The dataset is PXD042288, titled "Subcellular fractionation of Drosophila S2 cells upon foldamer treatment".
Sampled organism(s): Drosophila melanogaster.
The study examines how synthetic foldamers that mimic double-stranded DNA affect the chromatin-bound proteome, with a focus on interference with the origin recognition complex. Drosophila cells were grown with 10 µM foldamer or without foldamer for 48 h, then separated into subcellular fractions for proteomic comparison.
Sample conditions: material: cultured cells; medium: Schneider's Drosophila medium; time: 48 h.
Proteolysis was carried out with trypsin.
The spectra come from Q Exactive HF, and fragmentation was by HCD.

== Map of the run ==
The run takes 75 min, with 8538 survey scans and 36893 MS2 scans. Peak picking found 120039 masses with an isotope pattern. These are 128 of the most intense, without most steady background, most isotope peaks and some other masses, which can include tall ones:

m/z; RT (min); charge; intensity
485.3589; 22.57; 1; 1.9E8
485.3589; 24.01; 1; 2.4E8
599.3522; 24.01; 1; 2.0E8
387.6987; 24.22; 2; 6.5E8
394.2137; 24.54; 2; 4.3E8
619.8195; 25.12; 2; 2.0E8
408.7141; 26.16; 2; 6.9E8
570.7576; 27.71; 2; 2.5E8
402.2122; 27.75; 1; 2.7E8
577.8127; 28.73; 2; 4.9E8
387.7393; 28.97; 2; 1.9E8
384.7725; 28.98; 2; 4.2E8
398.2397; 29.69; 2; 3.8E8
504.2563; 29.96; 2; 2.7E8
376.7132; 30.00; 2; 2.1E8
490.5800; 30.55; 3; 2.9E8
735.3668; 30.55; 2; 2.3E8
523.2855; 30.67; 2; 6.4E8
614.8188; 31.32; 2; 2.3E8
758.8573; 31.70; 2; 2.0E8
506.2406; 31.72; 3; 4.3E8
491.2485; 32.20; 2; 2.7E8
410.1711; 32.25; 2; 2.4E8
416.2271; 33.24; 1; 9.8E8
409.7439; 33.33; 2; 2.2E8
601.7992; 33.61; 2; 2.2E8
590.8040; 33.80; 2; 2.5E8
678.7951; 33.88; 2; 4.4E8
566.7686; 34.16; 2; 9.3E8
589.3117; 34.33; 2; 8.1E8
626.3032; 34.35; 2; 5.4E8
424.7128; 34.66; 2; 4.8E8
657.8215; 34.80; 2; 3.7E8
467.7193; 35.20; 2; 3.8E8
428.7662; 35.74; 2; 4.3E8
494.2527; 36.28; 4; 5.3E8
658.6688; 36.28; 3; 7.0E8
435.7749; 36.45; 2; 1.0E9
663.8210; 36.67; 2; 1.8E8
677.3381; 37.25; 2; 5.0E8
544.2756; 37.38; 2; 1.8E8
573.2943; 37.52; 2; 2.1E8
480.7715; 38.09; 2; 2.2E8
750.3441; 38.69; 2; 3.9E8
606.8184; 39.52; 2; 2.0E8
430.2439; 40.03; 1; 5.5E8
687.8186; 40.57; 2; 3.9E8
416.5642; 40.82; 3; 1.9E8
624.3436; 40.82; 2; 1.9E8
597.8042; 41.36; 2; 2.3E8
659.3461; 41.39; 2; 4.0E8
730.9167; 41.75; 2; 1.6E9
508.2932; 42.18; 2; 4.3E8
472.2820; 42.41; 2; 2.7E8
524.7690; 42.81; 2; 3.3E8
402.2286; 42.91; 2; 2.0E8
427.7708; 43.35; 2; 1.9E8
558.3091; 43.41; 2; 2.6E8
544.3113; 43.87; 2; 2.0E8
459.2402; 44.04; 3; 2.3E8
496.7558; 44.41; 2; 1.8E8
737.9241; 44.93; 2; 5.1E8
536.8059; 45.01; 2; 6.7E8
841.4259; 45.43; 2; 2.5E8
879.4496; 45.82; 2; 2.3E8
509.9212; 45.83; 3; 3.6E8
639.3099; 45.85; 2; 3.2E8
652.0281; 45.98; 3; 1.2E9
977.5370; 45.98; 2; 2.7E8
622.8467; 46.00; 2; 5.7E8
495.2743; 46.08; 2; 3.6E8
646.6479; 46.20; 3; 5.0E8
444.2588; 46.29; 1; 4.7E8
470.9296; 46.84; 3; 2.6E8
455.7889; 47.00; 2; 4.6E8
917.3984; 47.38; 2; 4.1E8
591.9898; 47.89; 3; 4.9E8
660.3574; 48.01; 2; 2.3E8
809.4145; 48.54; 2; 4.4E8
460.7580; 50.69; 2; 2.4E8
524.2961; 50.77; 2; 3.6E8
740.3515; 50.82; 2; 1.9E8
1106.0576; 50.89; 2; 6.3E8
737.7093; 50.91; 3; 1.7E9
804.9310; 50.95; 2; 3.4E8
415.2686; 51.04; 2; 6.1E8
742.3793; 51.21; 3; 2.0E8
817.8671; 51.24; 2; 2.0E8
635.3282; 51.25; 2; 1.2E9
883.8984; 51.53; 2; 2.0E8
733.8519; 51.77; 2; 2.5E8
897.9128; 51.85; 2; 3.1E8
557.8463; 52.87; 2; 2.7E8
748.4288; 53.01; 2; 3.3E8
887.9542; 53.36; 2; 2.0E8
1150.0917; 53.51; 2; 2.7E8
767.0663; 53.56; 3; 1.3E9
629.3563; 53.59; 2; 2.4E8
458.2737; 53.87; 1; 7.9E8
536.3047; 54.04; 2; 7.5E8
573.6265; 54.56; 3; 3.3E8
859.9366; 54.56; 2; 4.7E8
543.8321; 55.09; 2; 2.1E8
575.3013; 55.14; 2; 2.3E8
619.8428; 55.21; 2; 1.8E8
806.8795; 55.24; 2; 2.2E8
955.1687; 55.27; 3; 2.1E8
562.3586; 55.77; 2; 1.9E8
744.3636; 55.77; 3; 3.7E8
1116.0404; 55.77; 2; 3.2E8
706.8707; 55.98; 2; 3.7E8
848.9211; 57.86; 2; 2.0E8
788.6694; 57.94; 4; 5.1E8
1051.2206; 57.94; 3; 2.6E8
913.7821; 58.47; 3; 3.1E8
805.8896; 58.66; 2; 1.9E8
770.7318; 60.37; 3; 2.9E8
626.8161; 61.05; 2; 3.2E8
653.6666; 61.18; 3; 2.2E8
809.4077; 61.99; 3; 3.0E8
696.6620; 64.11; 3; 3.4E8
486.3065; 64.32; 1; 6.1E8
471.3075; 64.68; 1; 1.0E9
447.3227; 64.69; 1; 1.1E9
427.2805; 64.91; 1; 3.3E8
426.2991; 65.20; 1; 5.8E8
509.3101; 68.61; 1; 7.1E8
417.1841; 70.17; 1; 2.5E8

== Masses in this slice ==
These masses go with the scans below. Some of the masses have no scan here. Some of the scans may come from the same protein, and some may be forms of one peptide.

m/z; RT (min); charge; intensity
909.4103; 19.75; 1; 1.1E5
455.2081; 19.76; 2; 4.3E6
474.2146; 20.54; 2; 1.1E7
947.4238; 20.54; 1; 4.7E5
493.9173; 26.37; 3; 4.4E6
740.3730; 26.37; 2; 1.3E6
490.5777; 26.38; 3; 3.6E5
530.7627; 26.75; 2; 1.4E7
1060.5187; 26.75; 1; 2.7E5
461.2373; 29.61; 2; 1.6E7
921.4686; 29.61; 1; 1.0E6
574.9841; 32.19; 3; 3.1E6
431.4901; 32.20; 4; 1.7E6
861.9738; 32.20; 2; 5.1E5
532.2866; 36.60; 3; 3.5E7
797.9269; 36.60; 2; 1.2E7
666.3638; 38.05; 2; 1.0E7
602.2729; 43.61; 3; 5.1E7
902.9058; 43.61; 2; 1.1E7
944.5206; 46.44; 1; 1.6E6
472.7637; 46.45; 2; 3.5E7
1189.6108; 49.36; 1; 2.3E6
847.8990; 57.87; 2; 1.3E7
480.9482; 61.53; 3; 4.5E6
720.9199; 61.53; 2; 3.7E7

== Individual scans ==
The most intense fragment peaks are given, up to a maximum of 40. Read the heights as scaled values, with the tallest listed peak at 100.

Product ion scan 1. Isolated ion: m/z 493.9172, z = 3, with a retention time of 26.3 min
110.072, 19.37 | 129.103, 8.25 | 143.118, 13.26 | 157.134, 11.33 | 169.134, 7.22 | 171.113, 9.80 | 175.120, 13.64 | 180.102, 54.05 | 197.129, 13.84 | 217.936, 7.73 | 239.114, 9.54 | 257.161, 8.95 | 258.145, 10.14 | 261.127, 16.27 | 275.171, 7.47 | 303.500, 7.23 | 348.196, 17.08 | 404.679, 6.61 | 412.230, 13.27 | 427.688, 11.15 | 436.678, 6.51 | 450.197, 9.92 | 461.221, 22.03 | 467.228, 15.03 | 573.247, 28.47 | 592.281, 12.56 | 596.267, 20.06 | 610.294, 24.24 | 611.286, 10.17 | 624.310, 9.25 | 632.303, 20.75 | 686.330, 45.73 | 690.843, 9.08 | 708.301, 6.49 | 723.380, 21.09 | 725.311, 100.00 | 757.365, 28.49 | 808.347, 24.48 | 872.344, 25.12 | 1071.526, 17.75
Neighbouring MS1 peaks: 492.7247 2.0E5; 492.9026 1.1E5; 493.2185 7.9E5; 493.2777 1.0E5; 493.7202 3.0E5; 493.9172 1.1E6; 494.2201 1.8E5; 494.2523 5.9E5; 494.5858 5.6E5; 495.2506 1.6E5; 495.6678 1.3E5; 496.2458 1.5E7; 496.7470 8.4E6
Fragment annotation: 110.07 is imm. H, 129.10 is y1-H2O, 143.12 is a2, 171.11 is b2, 257.16 is y2-H2O, 258.15 is y2-NH3, 275.17 is y2, 412.23 is y3, 573.25 is y4, 592.28 is b6-H2O, 610.29 is b6, 686.33 is y5, 690.84 is y12 2+, 723.38 is b7, 757.37 is y6, 1071.53 is y9
Sequence: VATHSNIALC[+58.0055]HQK [90%]
Likely co-fragmented peptide: LM(ox)EEYER, charge 2, m/z 493.22; its peaks: 175.12 is y1, 261.13 is b2, 467.23 is y3, 596.27 is y4, 725.31 is y5, 872.34 is y6

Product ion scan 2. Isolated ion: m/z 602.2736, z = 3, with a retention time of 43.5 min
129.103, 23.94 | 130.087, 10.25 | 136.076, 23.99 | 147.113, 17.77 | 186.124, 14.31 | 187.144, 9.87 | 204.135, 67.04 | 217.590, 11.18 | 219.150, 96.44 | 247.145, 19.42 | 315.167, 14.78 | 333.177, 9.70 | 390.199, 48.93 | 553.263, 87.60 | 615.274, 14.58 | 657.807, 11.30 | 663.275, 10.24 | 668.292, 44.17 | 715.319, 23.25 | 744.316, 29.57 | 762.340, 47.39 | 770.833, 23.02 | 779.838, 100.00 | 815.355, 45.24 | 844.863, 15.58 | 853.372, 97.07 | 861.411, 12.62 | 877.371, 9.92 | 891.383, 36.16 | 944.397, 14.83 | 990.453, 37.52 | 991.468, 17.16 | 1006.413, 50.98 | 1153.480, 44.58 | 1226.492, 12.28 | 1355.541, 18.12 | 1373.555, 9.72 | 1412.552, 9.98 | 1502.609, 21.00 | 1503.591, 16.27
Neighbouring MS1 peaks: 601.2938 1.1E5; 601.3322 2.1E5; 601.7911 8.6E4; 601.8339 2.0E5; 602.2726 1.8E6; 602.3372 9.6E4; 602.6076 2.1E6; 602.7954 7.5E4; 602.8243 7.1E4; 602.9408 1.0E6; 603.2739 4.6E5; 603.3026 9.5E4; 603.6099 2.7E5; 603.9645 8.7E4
Fragment annotation: 129.10 is y1-H2O, 130.09 is y1-NH3, 136.08 is imm. Y, 147.11 is y1, 186.12 is y2-H2O, 204.14 is y2, 219.15 is a2, 247.15 is b2, 315.17 is y3-H2O, 333.18 is y3, 390.20 is y4, 553.26 is y5, 657.81 is y11 2+, 668.29 is y6, 715.32 is y12 2+, 762.34 is b6, 770.83 is y13-H2O 2+, 779.84 is y13 2+, 815.36 is y7, 844.86 is y14-NH3 2+, 853.37 is y14 2+, 861.41 is b7, 944.40 is y8, 990.45 is b8
Sequence: VFEDRDVEFDYGEGK [99%]

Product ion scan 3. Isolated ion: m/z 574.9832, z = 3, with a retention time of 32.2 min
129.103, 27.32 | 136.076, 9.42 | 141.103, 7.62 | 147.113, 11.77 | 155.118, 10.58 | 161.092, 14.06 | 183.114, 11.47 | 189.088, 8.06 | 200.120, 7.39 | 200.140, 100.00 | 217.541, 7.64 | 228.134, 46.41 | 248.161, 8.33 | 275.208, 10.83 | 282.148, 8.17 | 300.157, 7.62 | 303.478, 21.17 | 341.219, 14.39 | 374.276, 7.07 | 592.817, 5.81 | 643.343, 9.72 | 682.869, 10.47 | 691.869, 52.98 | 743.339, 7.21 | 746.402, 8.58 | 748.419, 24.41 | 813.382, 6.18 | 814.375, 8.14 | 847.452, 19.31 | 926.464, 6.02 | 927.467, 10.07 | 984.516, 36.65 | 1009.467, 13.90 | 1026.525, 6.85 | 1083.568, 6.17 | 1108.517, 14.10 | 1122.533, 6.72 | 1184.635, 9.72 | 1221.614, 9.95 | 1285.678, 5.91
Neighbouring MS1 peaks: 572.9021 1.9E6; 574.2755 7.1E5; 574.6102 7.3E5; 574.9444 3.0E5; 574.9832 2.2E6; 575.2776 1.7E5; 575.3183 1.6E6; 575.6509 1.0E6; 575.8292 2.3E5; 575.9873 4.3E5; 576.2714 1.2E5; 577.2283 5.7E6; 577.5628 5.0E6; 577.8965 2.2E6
Fragment annotation: 129.10 is y1-H2O, 147.11 is y1, 200.14 is a2, 228.13 is b2, 275.21 is y2, 300.16 is internal PTT, 341.22 is b3, 374.28 is y3, 592.82 is y10 2+, 643.34 is y11 2+, 682.87 is y12-H2O 2+, 691.87 is y12 2+, 746.40 is y6, 748.42 is y13 2+, 847.45 is y7, 984.52 is y8, 1184.64 is y10, 1285.68 is y11
Sequence: NILPTTVHTNEEVKK [99%]

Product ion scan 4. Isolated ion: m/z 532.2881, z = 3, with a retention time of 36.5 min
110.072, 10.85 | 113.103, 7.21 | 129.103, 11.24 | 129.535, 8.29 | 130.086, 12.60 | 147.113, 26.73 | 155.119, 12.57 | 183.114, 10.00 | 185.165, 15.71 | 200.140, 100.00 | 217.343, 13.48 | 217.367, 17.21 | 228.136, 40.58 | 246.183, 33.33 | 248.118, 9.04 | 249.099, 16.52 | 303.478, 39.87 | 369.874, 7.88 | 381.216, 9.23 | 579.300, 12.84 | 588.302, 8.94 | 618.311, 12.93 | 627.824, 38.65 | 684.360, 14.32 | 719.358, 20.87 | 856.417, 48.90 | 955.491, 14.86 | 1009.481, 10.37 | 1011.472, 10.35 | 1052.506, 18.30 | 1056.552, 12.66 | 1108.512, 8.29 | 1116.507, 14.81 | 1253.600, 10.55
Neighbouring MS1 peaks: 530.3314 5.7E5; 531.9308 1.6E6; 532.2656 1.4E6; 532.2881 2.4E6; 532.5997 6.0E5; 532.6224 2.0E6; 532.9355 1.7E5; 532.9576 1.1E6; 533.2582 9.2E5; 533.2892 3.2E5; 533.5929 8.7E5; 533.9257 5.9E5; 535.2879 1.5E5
Against scan 3, the neutral mass is about 128.09 Da lighter. Shared peaks include scan 3's b2 and y1. Moved by the same mass: that scan's y3 to 246.18 (y2 here), y6 to 618.31 (y5 here), y7 to 719.36 (y6 here), y8 to 856.42 (y7 here), y10 to 1056.55 (y9 here).
Fragment annotation: 110.07 is imm. H, 129.10 is y1-H2O, 130.09 is y1-NH3, 147.11 is y1, 200.14 is a2, 228.14 is b2, 246.18 is y2, 579.30 is y10 2+, 618.31 is y5, 627.82 is y11 2+, 684.36 is y12 2+, 719.36 is y6, 856.42 is y7, 955.49 is y8, 1056.55 is y9
Sequence: NILPTTVHTNEEVK [99%]

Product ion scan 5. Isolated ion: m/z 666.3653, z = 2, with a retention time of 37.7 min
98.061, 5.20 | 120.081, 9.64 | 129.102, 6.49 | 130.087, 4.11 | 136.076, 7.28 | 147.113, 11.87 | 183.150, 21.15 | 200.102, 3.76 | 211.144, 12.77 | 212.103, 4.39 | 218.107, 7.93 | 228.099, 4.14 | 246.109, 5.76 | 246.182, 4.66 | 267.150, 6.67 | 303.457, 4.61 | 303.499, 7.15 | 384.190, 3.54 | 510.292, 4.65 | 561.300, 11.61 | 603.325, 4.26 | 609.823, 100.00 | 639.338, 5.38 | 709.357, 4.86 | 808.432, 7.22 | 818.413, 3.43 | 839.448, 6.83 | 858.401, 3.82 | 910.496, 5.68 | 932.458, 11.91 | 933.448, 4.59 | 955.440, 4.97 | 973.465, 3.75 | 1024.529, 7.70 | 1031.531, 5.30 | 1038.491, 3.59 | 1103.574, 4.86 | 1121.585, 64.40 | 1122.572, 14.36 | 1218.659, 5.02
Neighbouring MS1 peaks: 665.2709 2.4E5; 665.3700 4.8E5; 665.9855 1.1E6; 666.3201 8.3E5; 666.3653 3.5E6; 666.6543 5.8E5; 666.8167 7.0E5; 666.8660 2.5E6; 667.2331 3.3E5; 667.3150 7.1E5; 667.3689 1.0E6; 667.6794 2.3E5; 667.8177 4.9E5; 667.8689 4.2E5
Fragment annotation: 129.10 is y1-H2O, 130.09 is y1-NH3, 136.08 is imm. Y, 147.11 is y1, 183.15 is a2, 211.14 is b2, 212.10 is internal PN, 246.18 is y2, 384.19 is internal PNAT, 510.29 is y4, 561.30 is y10 2+, 609.82 is y11 2+, 639.34 is y5, 839.45 is y7, 910.50 is y8, 1024.53 is y9, 1103.57 is y10-H2O, 1121.59 is y10, 1218.66 is y11
Sequence: IPPNATVEYTVK [99%]

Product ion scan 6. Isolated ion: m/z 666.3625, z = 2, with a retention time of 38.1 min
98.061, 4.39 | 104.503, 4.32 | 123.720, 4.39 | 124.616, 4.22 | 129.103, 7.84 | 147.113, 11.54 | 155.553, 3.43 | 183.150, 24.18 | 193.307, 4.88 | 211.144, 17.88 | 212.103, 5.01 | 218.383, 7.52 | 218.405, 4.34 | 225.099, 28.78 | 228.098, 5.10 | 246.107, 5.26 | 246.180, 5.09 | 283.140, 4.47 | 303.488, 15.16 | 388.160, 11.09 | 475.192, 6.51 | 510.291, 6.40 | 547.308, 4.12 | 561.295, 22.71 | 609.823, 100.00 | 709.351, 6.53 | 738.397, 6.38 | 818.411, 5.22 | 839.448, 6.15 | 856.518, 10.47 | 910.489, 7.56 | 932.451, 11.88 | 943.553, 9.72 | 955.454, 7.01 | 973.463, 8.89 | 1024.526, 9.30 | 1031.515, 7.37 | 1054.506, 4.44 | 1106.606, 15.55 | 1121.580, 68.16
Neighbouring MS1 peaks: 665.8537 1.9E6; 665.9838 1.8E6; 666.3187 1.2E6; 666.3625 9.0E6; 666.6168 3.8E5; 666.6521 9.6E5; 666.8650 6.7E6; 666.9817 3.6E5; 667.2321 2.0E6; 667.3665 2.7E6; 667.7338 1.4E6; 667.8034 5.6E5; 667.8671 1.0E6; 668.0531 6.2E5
The same precursor as scan 5 and at about the same time. Recurring here: that scan's y2, y4, y7, y8, y9, y10, y10 2+ and y11 2+.
Fragment annotation: 129.10 is y1-H2O, 147.11 is y1, 183.15 is a2, 211.14 is b2, 212.10 is internal PN, 246.18 is y2, 283.14 is internal PNA, 510.29 is y4, 561.30 is y10 2+, 609.82 is y11 2+, 738.40 is y6, 839.45 is y7, 910.49 is y8, 1024.53 is y9, 1121.58 is y10
Sequence: IPPNATVEYTVK [99%]

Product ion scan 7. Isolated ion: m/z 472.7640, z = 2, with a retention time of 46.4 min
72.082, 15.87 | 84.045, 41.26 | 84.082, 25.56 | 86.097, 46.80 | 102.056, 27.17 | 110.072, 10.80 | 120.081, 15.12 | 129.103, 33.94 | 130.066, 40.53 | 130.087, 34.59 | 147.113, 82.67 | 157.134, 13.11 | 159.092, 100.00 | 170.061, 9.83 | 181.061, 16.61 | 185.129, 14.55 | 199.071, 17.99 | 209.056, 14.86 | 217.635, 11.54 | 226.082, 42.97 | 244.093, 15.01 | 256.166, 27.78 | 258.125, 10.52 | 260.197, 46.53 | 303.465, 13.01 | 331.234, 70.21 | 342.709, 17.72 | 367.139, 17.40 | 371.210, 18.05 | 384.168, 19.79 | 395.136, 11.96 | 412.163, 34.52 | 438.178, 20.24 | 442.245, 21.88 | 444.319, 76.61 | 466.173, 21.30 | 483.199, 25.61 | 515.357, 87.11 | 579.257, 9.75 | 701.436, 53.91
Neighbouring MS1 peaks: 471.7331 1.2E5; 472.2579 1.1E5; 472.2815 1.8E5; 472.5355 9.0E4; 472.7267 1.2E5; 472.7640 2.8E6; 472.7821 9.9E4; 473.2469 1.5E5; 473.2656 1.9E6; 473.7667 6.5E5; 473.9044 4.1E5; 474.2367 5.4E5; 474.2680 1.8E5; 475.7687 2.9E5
Fragment annotation: 84.05 is imm. E-H2O, 84.08 is imm. K-NH3, 86.10 is imm. L/I, 102.06 is a1, 129.10 is y1-H2O, 130.09 is y1-NH3, 147.11 is y1, 157.13 is internal AL-CO, 159.09 is imm. W, 185.13 is internal AL, 226.08 is b2-H2O, 244.09 is b2, 256.17 is internal ALA, 258.13 is internal WA, 260.20 is y2, 331.23 is y3, 342.71 is y6-NH3 2+, 371.21 is internal WAL, 412.16 is b3-H2O, 442.25 is internal WALA, 444.32 is y4, 483.20 is b4-H2O, 515.36 is y5, 701.44 is y6
Sequence: ENWALAIK [99%]

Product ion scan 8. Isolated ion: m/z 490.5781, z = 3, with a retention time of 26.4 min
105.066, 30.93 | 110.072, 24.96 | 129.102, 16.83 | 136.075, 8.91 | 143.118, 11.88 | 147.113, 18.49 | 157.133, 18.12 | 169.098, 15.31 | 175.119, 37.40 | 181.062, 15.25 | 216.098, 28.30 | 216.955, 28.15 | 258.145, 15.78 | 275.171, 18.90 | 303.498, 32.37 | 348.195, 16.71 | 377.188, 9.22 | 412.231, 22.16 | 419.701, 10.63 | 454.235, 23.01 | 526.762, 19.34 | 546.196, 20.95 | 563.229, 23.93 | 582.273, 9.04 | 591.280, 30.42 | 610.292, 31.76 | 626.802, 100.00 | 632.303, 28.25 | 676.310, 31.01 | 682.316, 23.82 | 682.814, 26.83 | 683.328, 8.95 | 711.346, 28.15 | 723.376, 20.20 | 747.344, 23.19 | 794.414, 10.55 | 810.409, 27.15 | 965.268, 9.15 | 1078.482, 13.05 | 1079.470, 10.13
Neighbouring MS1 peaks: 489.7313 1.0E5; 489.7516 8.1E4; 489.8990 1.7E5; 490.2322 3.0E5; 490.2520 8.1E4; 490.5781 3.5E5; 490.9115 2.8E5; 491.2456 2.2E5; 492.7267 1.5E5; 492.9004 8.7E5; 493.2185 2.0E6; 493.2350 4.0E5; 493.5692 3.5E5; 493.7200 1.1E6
Fragment annotation: 110.07 is imm. H, 129.10 is y1-H2O, 143.12 is a2, 147.11 is y1, 258.15 is y2-NH3, 275.17 is y2, 412.23 is y3, 546.20 is y4-NH3, 563.23 is y4, 591.28 is y10-NH3 2+, 610.29 is b6, 676.31 is y5, 723.38 is b7, 747.34 is y6, 794.41 is b8
Sequence: VATHSNIALC[+47.9847]HQK [40%]

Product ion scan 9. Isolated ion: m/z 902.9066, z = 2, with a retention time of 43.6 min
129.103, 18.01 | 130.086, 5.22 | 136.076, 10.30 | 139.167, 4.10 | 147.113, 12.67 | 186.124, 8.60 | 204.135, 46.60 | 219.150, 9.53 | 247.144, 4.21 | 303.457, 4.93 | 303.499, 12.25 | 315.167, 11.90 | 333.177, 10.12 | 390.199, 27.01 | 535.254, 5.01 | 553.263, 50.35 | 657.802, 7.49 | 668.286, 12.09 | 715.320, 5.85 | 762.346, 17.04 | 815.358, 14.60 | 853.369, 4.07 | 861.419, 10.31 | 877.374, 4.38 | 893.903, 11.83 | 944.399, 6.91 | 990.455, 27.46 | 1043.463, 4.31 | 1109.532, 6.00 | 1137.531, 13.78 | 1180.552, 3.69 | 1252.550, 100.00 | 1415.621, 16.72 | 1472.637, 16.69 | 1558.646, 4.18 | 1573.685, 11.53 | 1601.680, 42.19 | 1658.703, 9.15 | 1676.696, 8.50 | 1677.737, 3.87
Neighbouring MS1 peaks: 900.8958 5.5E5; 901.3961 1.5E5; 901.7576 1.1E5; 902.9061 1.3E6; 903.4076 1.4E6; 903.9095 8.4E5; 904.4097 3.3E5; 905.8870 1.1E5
Same neutral mass as scan 2, at another charge and at about the same time. Shared peaks include that scan's y4, y5, y6, y7, y8, y11 2+, y12 2+ and y14 2+.
Fragment annotation: 129.10 is y1-H2O, 130.09 is y1-NH3, 136.08 is imm. Y, 147.11 is y1, 186.12 is y2-H2O, 204.14 is y2, 219.15 is a2, 247.14 is b2, 315.17 is y3-H2O, 333.18 is y3, 390.20 is y4, 535.25 is y5-H2O, 553.26 is y5, 657.80 is y11 2+, 668.29 is y6, 715.32 is y12 2+, 762.35 is b6, 815.36 is y7, 853.37 is y14 2+, 861.42 is b7, 893.90 is precursor-H2O 2+, 944.40 is y8, 990.46 is b8, 1043.46 is y9, 1109.53 is a9, 1137.53 is b9, 1252.55 is b10, 1415.62 is b11, 1472.64 is b12, 1573.69 is a13, 1601.68 is b13, 1658.70 is b14
Sequence: VFEDRDVEFDYGEGK [99%]

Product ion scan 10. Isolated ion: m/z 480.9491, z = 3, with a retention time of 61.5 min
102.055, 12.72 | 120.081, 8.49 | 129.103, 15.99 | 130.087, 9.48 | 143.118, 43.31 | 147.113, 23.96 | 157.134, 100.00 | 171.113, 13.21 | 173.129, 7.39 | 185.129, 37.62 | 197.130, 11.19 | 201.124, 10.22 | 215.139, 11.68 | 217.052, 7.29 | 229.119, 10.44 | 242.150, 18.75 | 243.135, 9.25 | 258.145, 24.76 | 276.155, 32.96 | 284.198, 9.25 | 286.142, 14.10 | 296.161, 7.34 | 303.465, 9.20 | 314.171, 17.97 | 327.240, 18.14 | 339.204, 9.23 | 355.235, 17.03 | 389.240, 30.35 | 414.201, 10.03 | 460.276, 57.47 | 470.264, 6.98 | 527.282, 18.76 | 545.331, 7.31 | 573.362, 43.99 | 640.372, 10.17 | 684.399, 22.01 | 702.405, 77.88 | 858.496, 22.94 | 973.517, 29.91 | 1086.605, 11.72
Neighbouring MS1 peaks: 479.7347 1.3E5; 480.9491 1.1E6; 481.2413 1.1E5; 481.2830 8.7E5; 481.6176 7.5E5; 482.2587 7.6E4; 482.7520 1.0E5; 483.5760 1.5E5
Fragment annotation: 102.06 is imm. E, 129.10 is y1-H2O, 130.09 is y1-NH3, 143.12 is internal IG-CO, 147.11 is y1, 157.13 is a2, 171.11 is internal IG, 185.13 is b2, 201.12 is internal ID-CO, 215.14 is internal EI-CO, 229.12 is internal ID, 242.15 is b3, 243.14 is internal EI, 258.15 is y2-H2O, 276.16 is y2, 284.20 is internal IGI, 286.14 is internal IDG, 296.16 is internal EIA-H2O, 314.17 is internal EIA, 327.24 is a4, 355.24 is b4, 389.24 is y3, 460.28 is y4, 573.36 is y5, 640.37 is b7, 684.40 is y6-H2O, 702.41 is y6, 858.50 is y8, 973.52 is y9, 1086.61 is y10
Sequence: AIGIIDGVEIALEK [99%]

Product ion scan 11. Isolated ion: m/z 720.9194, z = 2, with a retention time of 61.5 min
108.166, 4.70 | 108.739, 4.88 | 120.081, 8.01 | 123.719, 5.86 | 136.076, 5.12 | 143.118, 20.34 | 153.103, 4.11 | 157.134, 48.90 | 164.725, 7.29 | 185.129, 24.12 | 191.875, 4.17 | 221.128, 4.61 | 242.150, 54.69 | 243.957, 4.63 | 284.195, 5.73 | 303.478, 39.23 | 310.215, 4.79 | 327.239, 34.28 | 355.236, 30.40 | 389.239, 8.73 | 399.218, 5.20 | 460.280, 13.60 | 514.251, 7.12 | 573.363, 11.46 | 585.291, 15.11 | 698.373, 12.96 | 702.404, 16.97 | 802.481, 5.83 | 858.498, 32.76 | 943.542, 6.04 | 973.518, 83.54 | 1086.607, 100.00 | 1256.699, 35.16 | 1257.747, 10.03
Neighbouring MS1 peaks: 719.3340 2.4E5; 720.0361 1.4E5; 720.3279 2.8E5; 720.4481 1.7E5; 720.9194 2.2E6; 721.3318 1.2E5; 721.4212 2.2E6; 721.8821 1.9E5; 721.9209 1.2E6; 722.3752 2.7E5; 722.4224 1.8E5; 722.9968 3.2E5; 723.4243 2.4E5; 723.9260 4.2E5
The same neutral mass as scan 10, in a different charge state and at about the same time. Recurring here: scan 10's b4, y3, y4, y5, y6, y8, y9 and y10.
Fragment annotation: 157.13 is a2, 185.13 is b2, 242.15 is b3, 284.20 is internal IGI, 327.24 is a4, 355.24 is b4, 389.24 is y3, 460.28 is y4, 573.36 is y5, 702.40 is y6, 858.50 is y8, 973.52 is y9, 1086.61 is y10, 1256.70 is y12
Sequence: AIGIIDGVEIALEK [99%]

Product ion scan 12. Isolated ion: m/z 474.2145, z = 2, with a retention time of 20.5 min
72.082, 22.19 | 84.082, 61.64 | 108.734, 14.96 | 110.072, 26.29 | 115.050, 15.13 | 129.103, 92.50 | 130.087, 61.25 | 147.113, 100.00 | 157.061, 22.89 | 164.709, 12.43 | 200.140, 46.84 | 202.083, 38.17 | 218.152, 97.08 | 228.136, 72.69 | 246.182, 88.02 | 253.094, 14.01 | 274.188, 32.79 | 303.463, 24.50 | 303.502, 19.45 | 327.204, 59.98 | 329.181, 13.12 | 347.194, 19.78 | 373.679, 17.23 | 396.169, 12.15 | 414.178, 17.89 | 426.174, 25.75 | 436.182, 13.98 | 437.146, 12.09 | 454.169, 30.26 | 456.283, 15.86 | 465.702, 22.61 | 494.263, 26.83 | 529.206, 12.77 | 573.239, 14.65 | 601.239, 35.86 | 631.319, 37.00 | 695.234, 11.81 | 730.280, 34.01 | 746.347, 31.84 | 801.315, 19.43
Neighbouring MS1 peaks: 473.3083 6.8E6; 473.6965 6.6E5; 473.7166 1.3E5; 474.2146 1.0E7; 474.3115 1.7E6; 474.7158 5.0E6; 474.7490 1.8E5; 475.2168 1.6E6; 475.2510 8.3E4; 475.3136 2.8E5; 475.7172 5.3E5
Fragment annotation: 84.08 is imm. K-NH3, 110.07 is imm. H, 129.10 is y1-H2O, 130.09 is y1-NH3, 147.11 is y1, 200.14 is y2-H2O, 202.08 is b2, 218.15 is y2, 253.09 is internal DH, 329.18 is y3-H2O, 347.19 is y3, 373.68 is y6 2+, 396.17 is internal HFE-H2O, 414.18 is internal HFE, 426.17 is a4, 437.15 is b4-NH3, 454.17 is b4, 465.70 is precursor-NH3 2+, 494.26 is y4, 529.21 is internal DHFE, 573.24 is a5, 601.24 is b5, 631.32 is y5, 730.28 is b6, 746.35 is y6, 801.32 is b7
Sequence: SNDHFEAK [99%]

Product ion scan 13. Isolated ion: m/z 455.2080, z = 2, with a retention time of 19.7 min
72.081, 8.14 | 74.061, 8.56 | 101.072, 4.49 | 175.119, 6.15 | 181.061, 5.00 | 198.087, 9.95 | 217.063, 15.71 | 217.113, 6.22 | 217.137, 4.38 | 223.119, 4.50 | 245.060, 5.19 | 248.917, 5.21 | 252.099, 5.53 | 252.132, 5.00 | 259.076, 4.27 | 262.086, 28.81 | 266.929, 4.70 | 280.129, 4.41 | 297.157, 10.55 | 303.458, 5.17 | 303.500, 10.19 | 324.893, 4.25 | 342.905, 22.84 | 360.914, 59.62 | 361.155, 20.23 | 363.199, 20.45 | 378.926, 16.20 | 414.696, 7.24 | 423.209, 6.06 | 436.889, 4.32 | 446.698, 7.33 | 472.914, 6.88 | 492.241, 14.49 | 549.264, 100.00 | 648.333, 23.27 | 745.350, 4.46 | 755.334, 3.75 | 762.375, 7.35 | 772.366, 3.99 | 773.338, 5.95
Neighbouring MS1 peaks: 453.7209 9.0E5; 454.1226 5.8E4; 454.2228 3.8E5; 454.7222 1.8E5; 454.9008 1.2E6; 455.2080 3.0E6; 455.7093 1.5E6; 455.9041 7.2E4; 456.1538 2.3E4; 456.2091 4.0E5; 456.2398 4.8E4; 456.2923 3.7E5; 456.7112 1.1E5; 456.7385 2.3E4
Fragment annotation: 72.08 is imm. V, 74.06 is imm. T, 175.12 is y1, 198.09 is b2-CH4SO, 245.06 is b2-NH3, 262.09 is b2, 297.16 is b3-CH4SO, 361.16 is b3, 363.20 is y3, 423.21 is precursor-CH4SO 2+, 446.70 is precursor-NH3 2+, 492.24 is y4, 549.26 is y5, 648.33 is y6, 745.35 is y7-NH3, 762.38 is y7
Sequence: M(ox)NVGETSR [99%]

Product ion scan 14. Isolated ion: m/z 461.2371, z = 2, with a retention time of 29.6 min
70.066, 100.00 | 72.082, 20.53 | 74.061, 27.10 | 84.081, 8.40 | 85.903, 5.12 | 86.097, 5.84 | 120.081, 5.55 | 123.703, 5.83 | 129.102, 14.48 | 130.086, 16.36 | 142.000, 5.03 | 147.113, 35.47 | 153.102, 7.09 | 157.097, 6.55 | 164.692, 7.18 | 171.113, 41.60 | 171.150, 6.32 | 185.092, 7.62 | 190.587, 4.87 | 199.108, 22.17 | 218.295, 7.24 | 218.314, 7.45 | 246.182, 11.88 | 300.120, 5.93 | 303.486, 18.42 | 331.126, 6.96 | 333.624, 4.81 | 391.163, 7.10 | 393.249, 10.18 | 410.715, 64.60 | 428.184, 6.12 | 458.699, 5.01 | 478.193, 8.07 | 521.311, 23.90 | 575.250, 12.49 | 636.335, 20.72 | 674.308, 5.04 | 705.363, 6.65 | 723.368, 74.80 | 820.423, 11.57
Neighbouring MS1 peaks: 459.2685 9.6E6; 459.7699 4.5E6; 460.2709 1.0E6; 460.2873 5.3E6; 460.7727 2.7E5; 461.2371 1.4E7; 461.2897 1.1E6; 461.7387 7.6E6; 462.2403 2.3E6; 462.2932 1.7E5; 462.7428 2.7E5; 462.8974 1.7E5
Fragment annotation: 70.07 is imm. P, 72.08 is imm. V, 74.06 is a1, 84.08 is imm. K-NH3, 120.08 is imm. F, 129.10 is y1-H2O, 130.09 is y1-NH3, 147.11 is y1, 157.10 is internal PS-CO, 171.11 is a2, 185.09 is internal PS, 199.11 is b2, 246.18 is y2, 300.12 is internal PSD, 331.13 is internal SDGA, 391.16 is internal DGAF, 393.25 is y3, 410.72 is y8 2+, 521.31 is y5, 575.25 is internal PSDGAF, 636.34 is y6, 705.36 is y7-H2O, 723.37 is y7, 820.42 is y8
Sequence: TPSDGAFVK [99%]

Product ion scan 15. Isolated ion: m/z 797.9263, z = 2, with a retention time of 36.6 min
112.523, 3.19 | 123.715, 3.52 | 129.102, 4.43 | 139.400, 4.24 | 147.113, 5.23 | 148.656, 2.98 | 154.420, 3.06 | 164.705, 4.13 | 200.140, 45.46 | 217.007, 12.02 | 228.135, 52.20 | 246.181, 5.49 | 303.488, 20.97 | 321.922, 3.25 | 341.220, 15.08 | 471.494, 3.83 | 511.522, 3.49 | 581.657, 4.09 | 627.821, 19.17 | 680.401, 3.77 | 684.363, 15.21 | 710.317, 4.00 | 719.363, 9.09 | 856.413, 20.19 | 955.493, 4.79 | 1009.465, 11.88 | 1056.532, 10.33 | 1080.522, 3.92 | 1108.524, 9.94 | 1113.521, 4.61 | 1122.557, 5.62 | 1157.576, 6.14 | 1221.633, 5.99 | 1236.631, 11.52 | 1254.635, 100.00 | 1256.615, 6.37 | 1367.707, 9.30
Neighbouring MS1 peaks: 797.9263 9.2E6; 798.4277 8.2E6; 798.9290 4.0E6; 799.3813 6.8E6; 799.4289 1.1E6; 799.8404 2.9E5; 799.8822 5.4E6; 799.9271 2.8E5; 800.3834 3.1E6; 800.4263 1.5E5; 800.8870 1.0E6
Same neutral mass as scan 4, at another charge and at about the same time. The peaks in common include that scan's y1, y2, y6, y7, y8, y9, y11 2+ and y12 2+.
Fragment annotation: 129.10 is y1-H2O, 147.11 is y1, 200.14 is a2, 228.14 is b2, 246.18 is y2, 341.22 is b3, 627.82 is y11 2+, 684.36 is y12 2+, 719.36 is y6, 856.41 is y7, 955.49 is y8, 1056.53 is y9, 1157.58 is y10, 1236.63 is y11-H2O, 1254.64 is y11, 1367.71 is y12
Sequence: NILPTTVHTNEEVK [99%]

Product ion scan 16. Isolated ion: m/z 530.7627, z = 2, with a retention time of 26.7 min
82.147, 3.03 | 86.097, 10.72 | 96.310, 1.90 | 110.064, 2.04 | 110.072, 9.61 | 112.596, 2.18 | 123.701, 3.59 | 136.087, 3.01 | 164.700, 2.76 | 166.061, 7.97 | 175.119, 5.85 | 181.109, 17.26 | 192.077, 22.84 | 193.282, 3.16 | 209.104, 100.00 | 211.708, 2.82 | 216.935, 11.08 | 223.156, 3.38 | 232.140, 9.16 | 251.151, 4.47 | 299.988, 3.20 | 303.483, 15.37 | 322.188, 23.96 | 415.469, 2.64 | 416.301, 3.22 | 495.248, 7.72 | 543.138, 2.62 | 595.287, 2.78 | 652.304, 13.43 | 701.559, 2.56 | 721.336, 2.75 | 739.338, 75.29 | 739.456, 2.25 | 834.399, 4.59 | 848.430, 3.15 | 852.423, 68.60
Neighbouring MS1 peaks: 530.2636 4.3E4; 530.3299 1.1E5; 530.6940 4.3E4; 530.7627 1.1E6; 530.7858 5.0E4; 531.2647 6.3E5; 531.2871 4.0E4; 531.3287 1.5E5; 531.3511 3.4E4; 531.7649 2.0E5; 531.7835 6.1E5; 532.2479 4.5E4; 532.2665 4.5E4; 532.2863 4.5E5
Fragment annotation: 86.10 is imm. L/I, 110.07 is imm. H, 175.12 is y1, 181.11 is a2, 209.10 is b2, 223.16 is internal HI-CO, 232.14 is y2, 251.15 is internal HI, 322.19 is b3, 495.25 is y9 2+, 595.29 is y5, 652.30 is y6, 739.34 is y7, 852.42 is y8
Sequence: AHISGSFEGR [99%]

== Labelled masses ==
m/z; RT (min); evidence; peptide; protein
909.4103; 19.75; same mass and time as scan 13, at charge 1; M(ox)NVGETSR; Fkbp59
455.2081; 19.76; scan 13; M(ox)NVGETSR; Fkbp59
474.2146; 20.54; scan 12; SNDHFEAK; Fkbp59
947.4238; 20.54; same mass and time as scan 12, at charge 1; SNDHFEAK; Fkbp59
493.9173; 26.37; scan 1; VATHSNIALC[+58.0055]HQK; Fkbp59
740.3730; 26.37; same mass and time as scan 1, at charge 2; VATHSNIALC[+58.0055]HQK; Fkbp59
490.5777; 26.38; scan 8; VATHSNIALC[+47.9847]HQK (only a guess); Fkbp59, if the peptide is right
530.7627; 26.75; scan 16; AHISGSFEGR; Fkbp59
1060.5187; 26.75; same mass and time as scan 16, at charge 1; AHISGSFEGR; Fkbp59
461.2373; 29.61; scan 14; TPSDGAFVK; Fkbp59
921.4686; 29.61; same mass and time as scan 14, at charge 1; TPSDGAFVK; Fkbp59
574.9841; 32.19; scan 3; NILPTTVHTNEEVKK; Fkbp59
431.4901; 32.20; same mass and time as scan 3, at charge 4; NILPTTVHTNEEVKK; Fkbp59
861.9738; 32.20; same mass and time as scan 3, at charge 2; NILPTTVHTNEEVKK; Fkbp59
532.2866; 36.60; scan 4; NILPTTVHTNEEVK; Fkbp59
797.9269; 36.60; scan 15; NILPTTVHTNEEVK; Fkbp59
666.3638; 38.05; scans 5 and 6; IPPNATVEYTVK; Fkbp59
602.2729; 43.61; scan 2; VFEDRDVEFDYGEGK; Fkbp59
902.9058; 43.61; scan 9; VFEDRDVEFDYGEGK; Fkbp59
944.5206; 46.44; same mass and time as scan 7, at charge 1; ENWALAIK; Fkbp59
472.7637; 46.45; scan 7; ENWALAIK; Fkbp59
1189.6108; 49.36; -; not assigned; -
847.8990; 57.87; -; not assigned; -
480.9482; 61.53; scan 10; AIGIIDGVEIALEK; Fkbp59
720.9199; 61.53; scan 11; AIGIIDGVEIALEK; Fkbp59

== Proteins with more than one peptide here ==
- Scans 1, 2, 3, 4, 5, 6, 7, 9, 10, 11, 12, 13, 14, 15 and 16: 11 peptides of FK506-binding protein 59 (Fkbp59, Q9VL78). These scans cover residues 145-200, 219-230, 266-273, 280-294 and 297-317 of its 439 residues. Scan 8 may belong here too.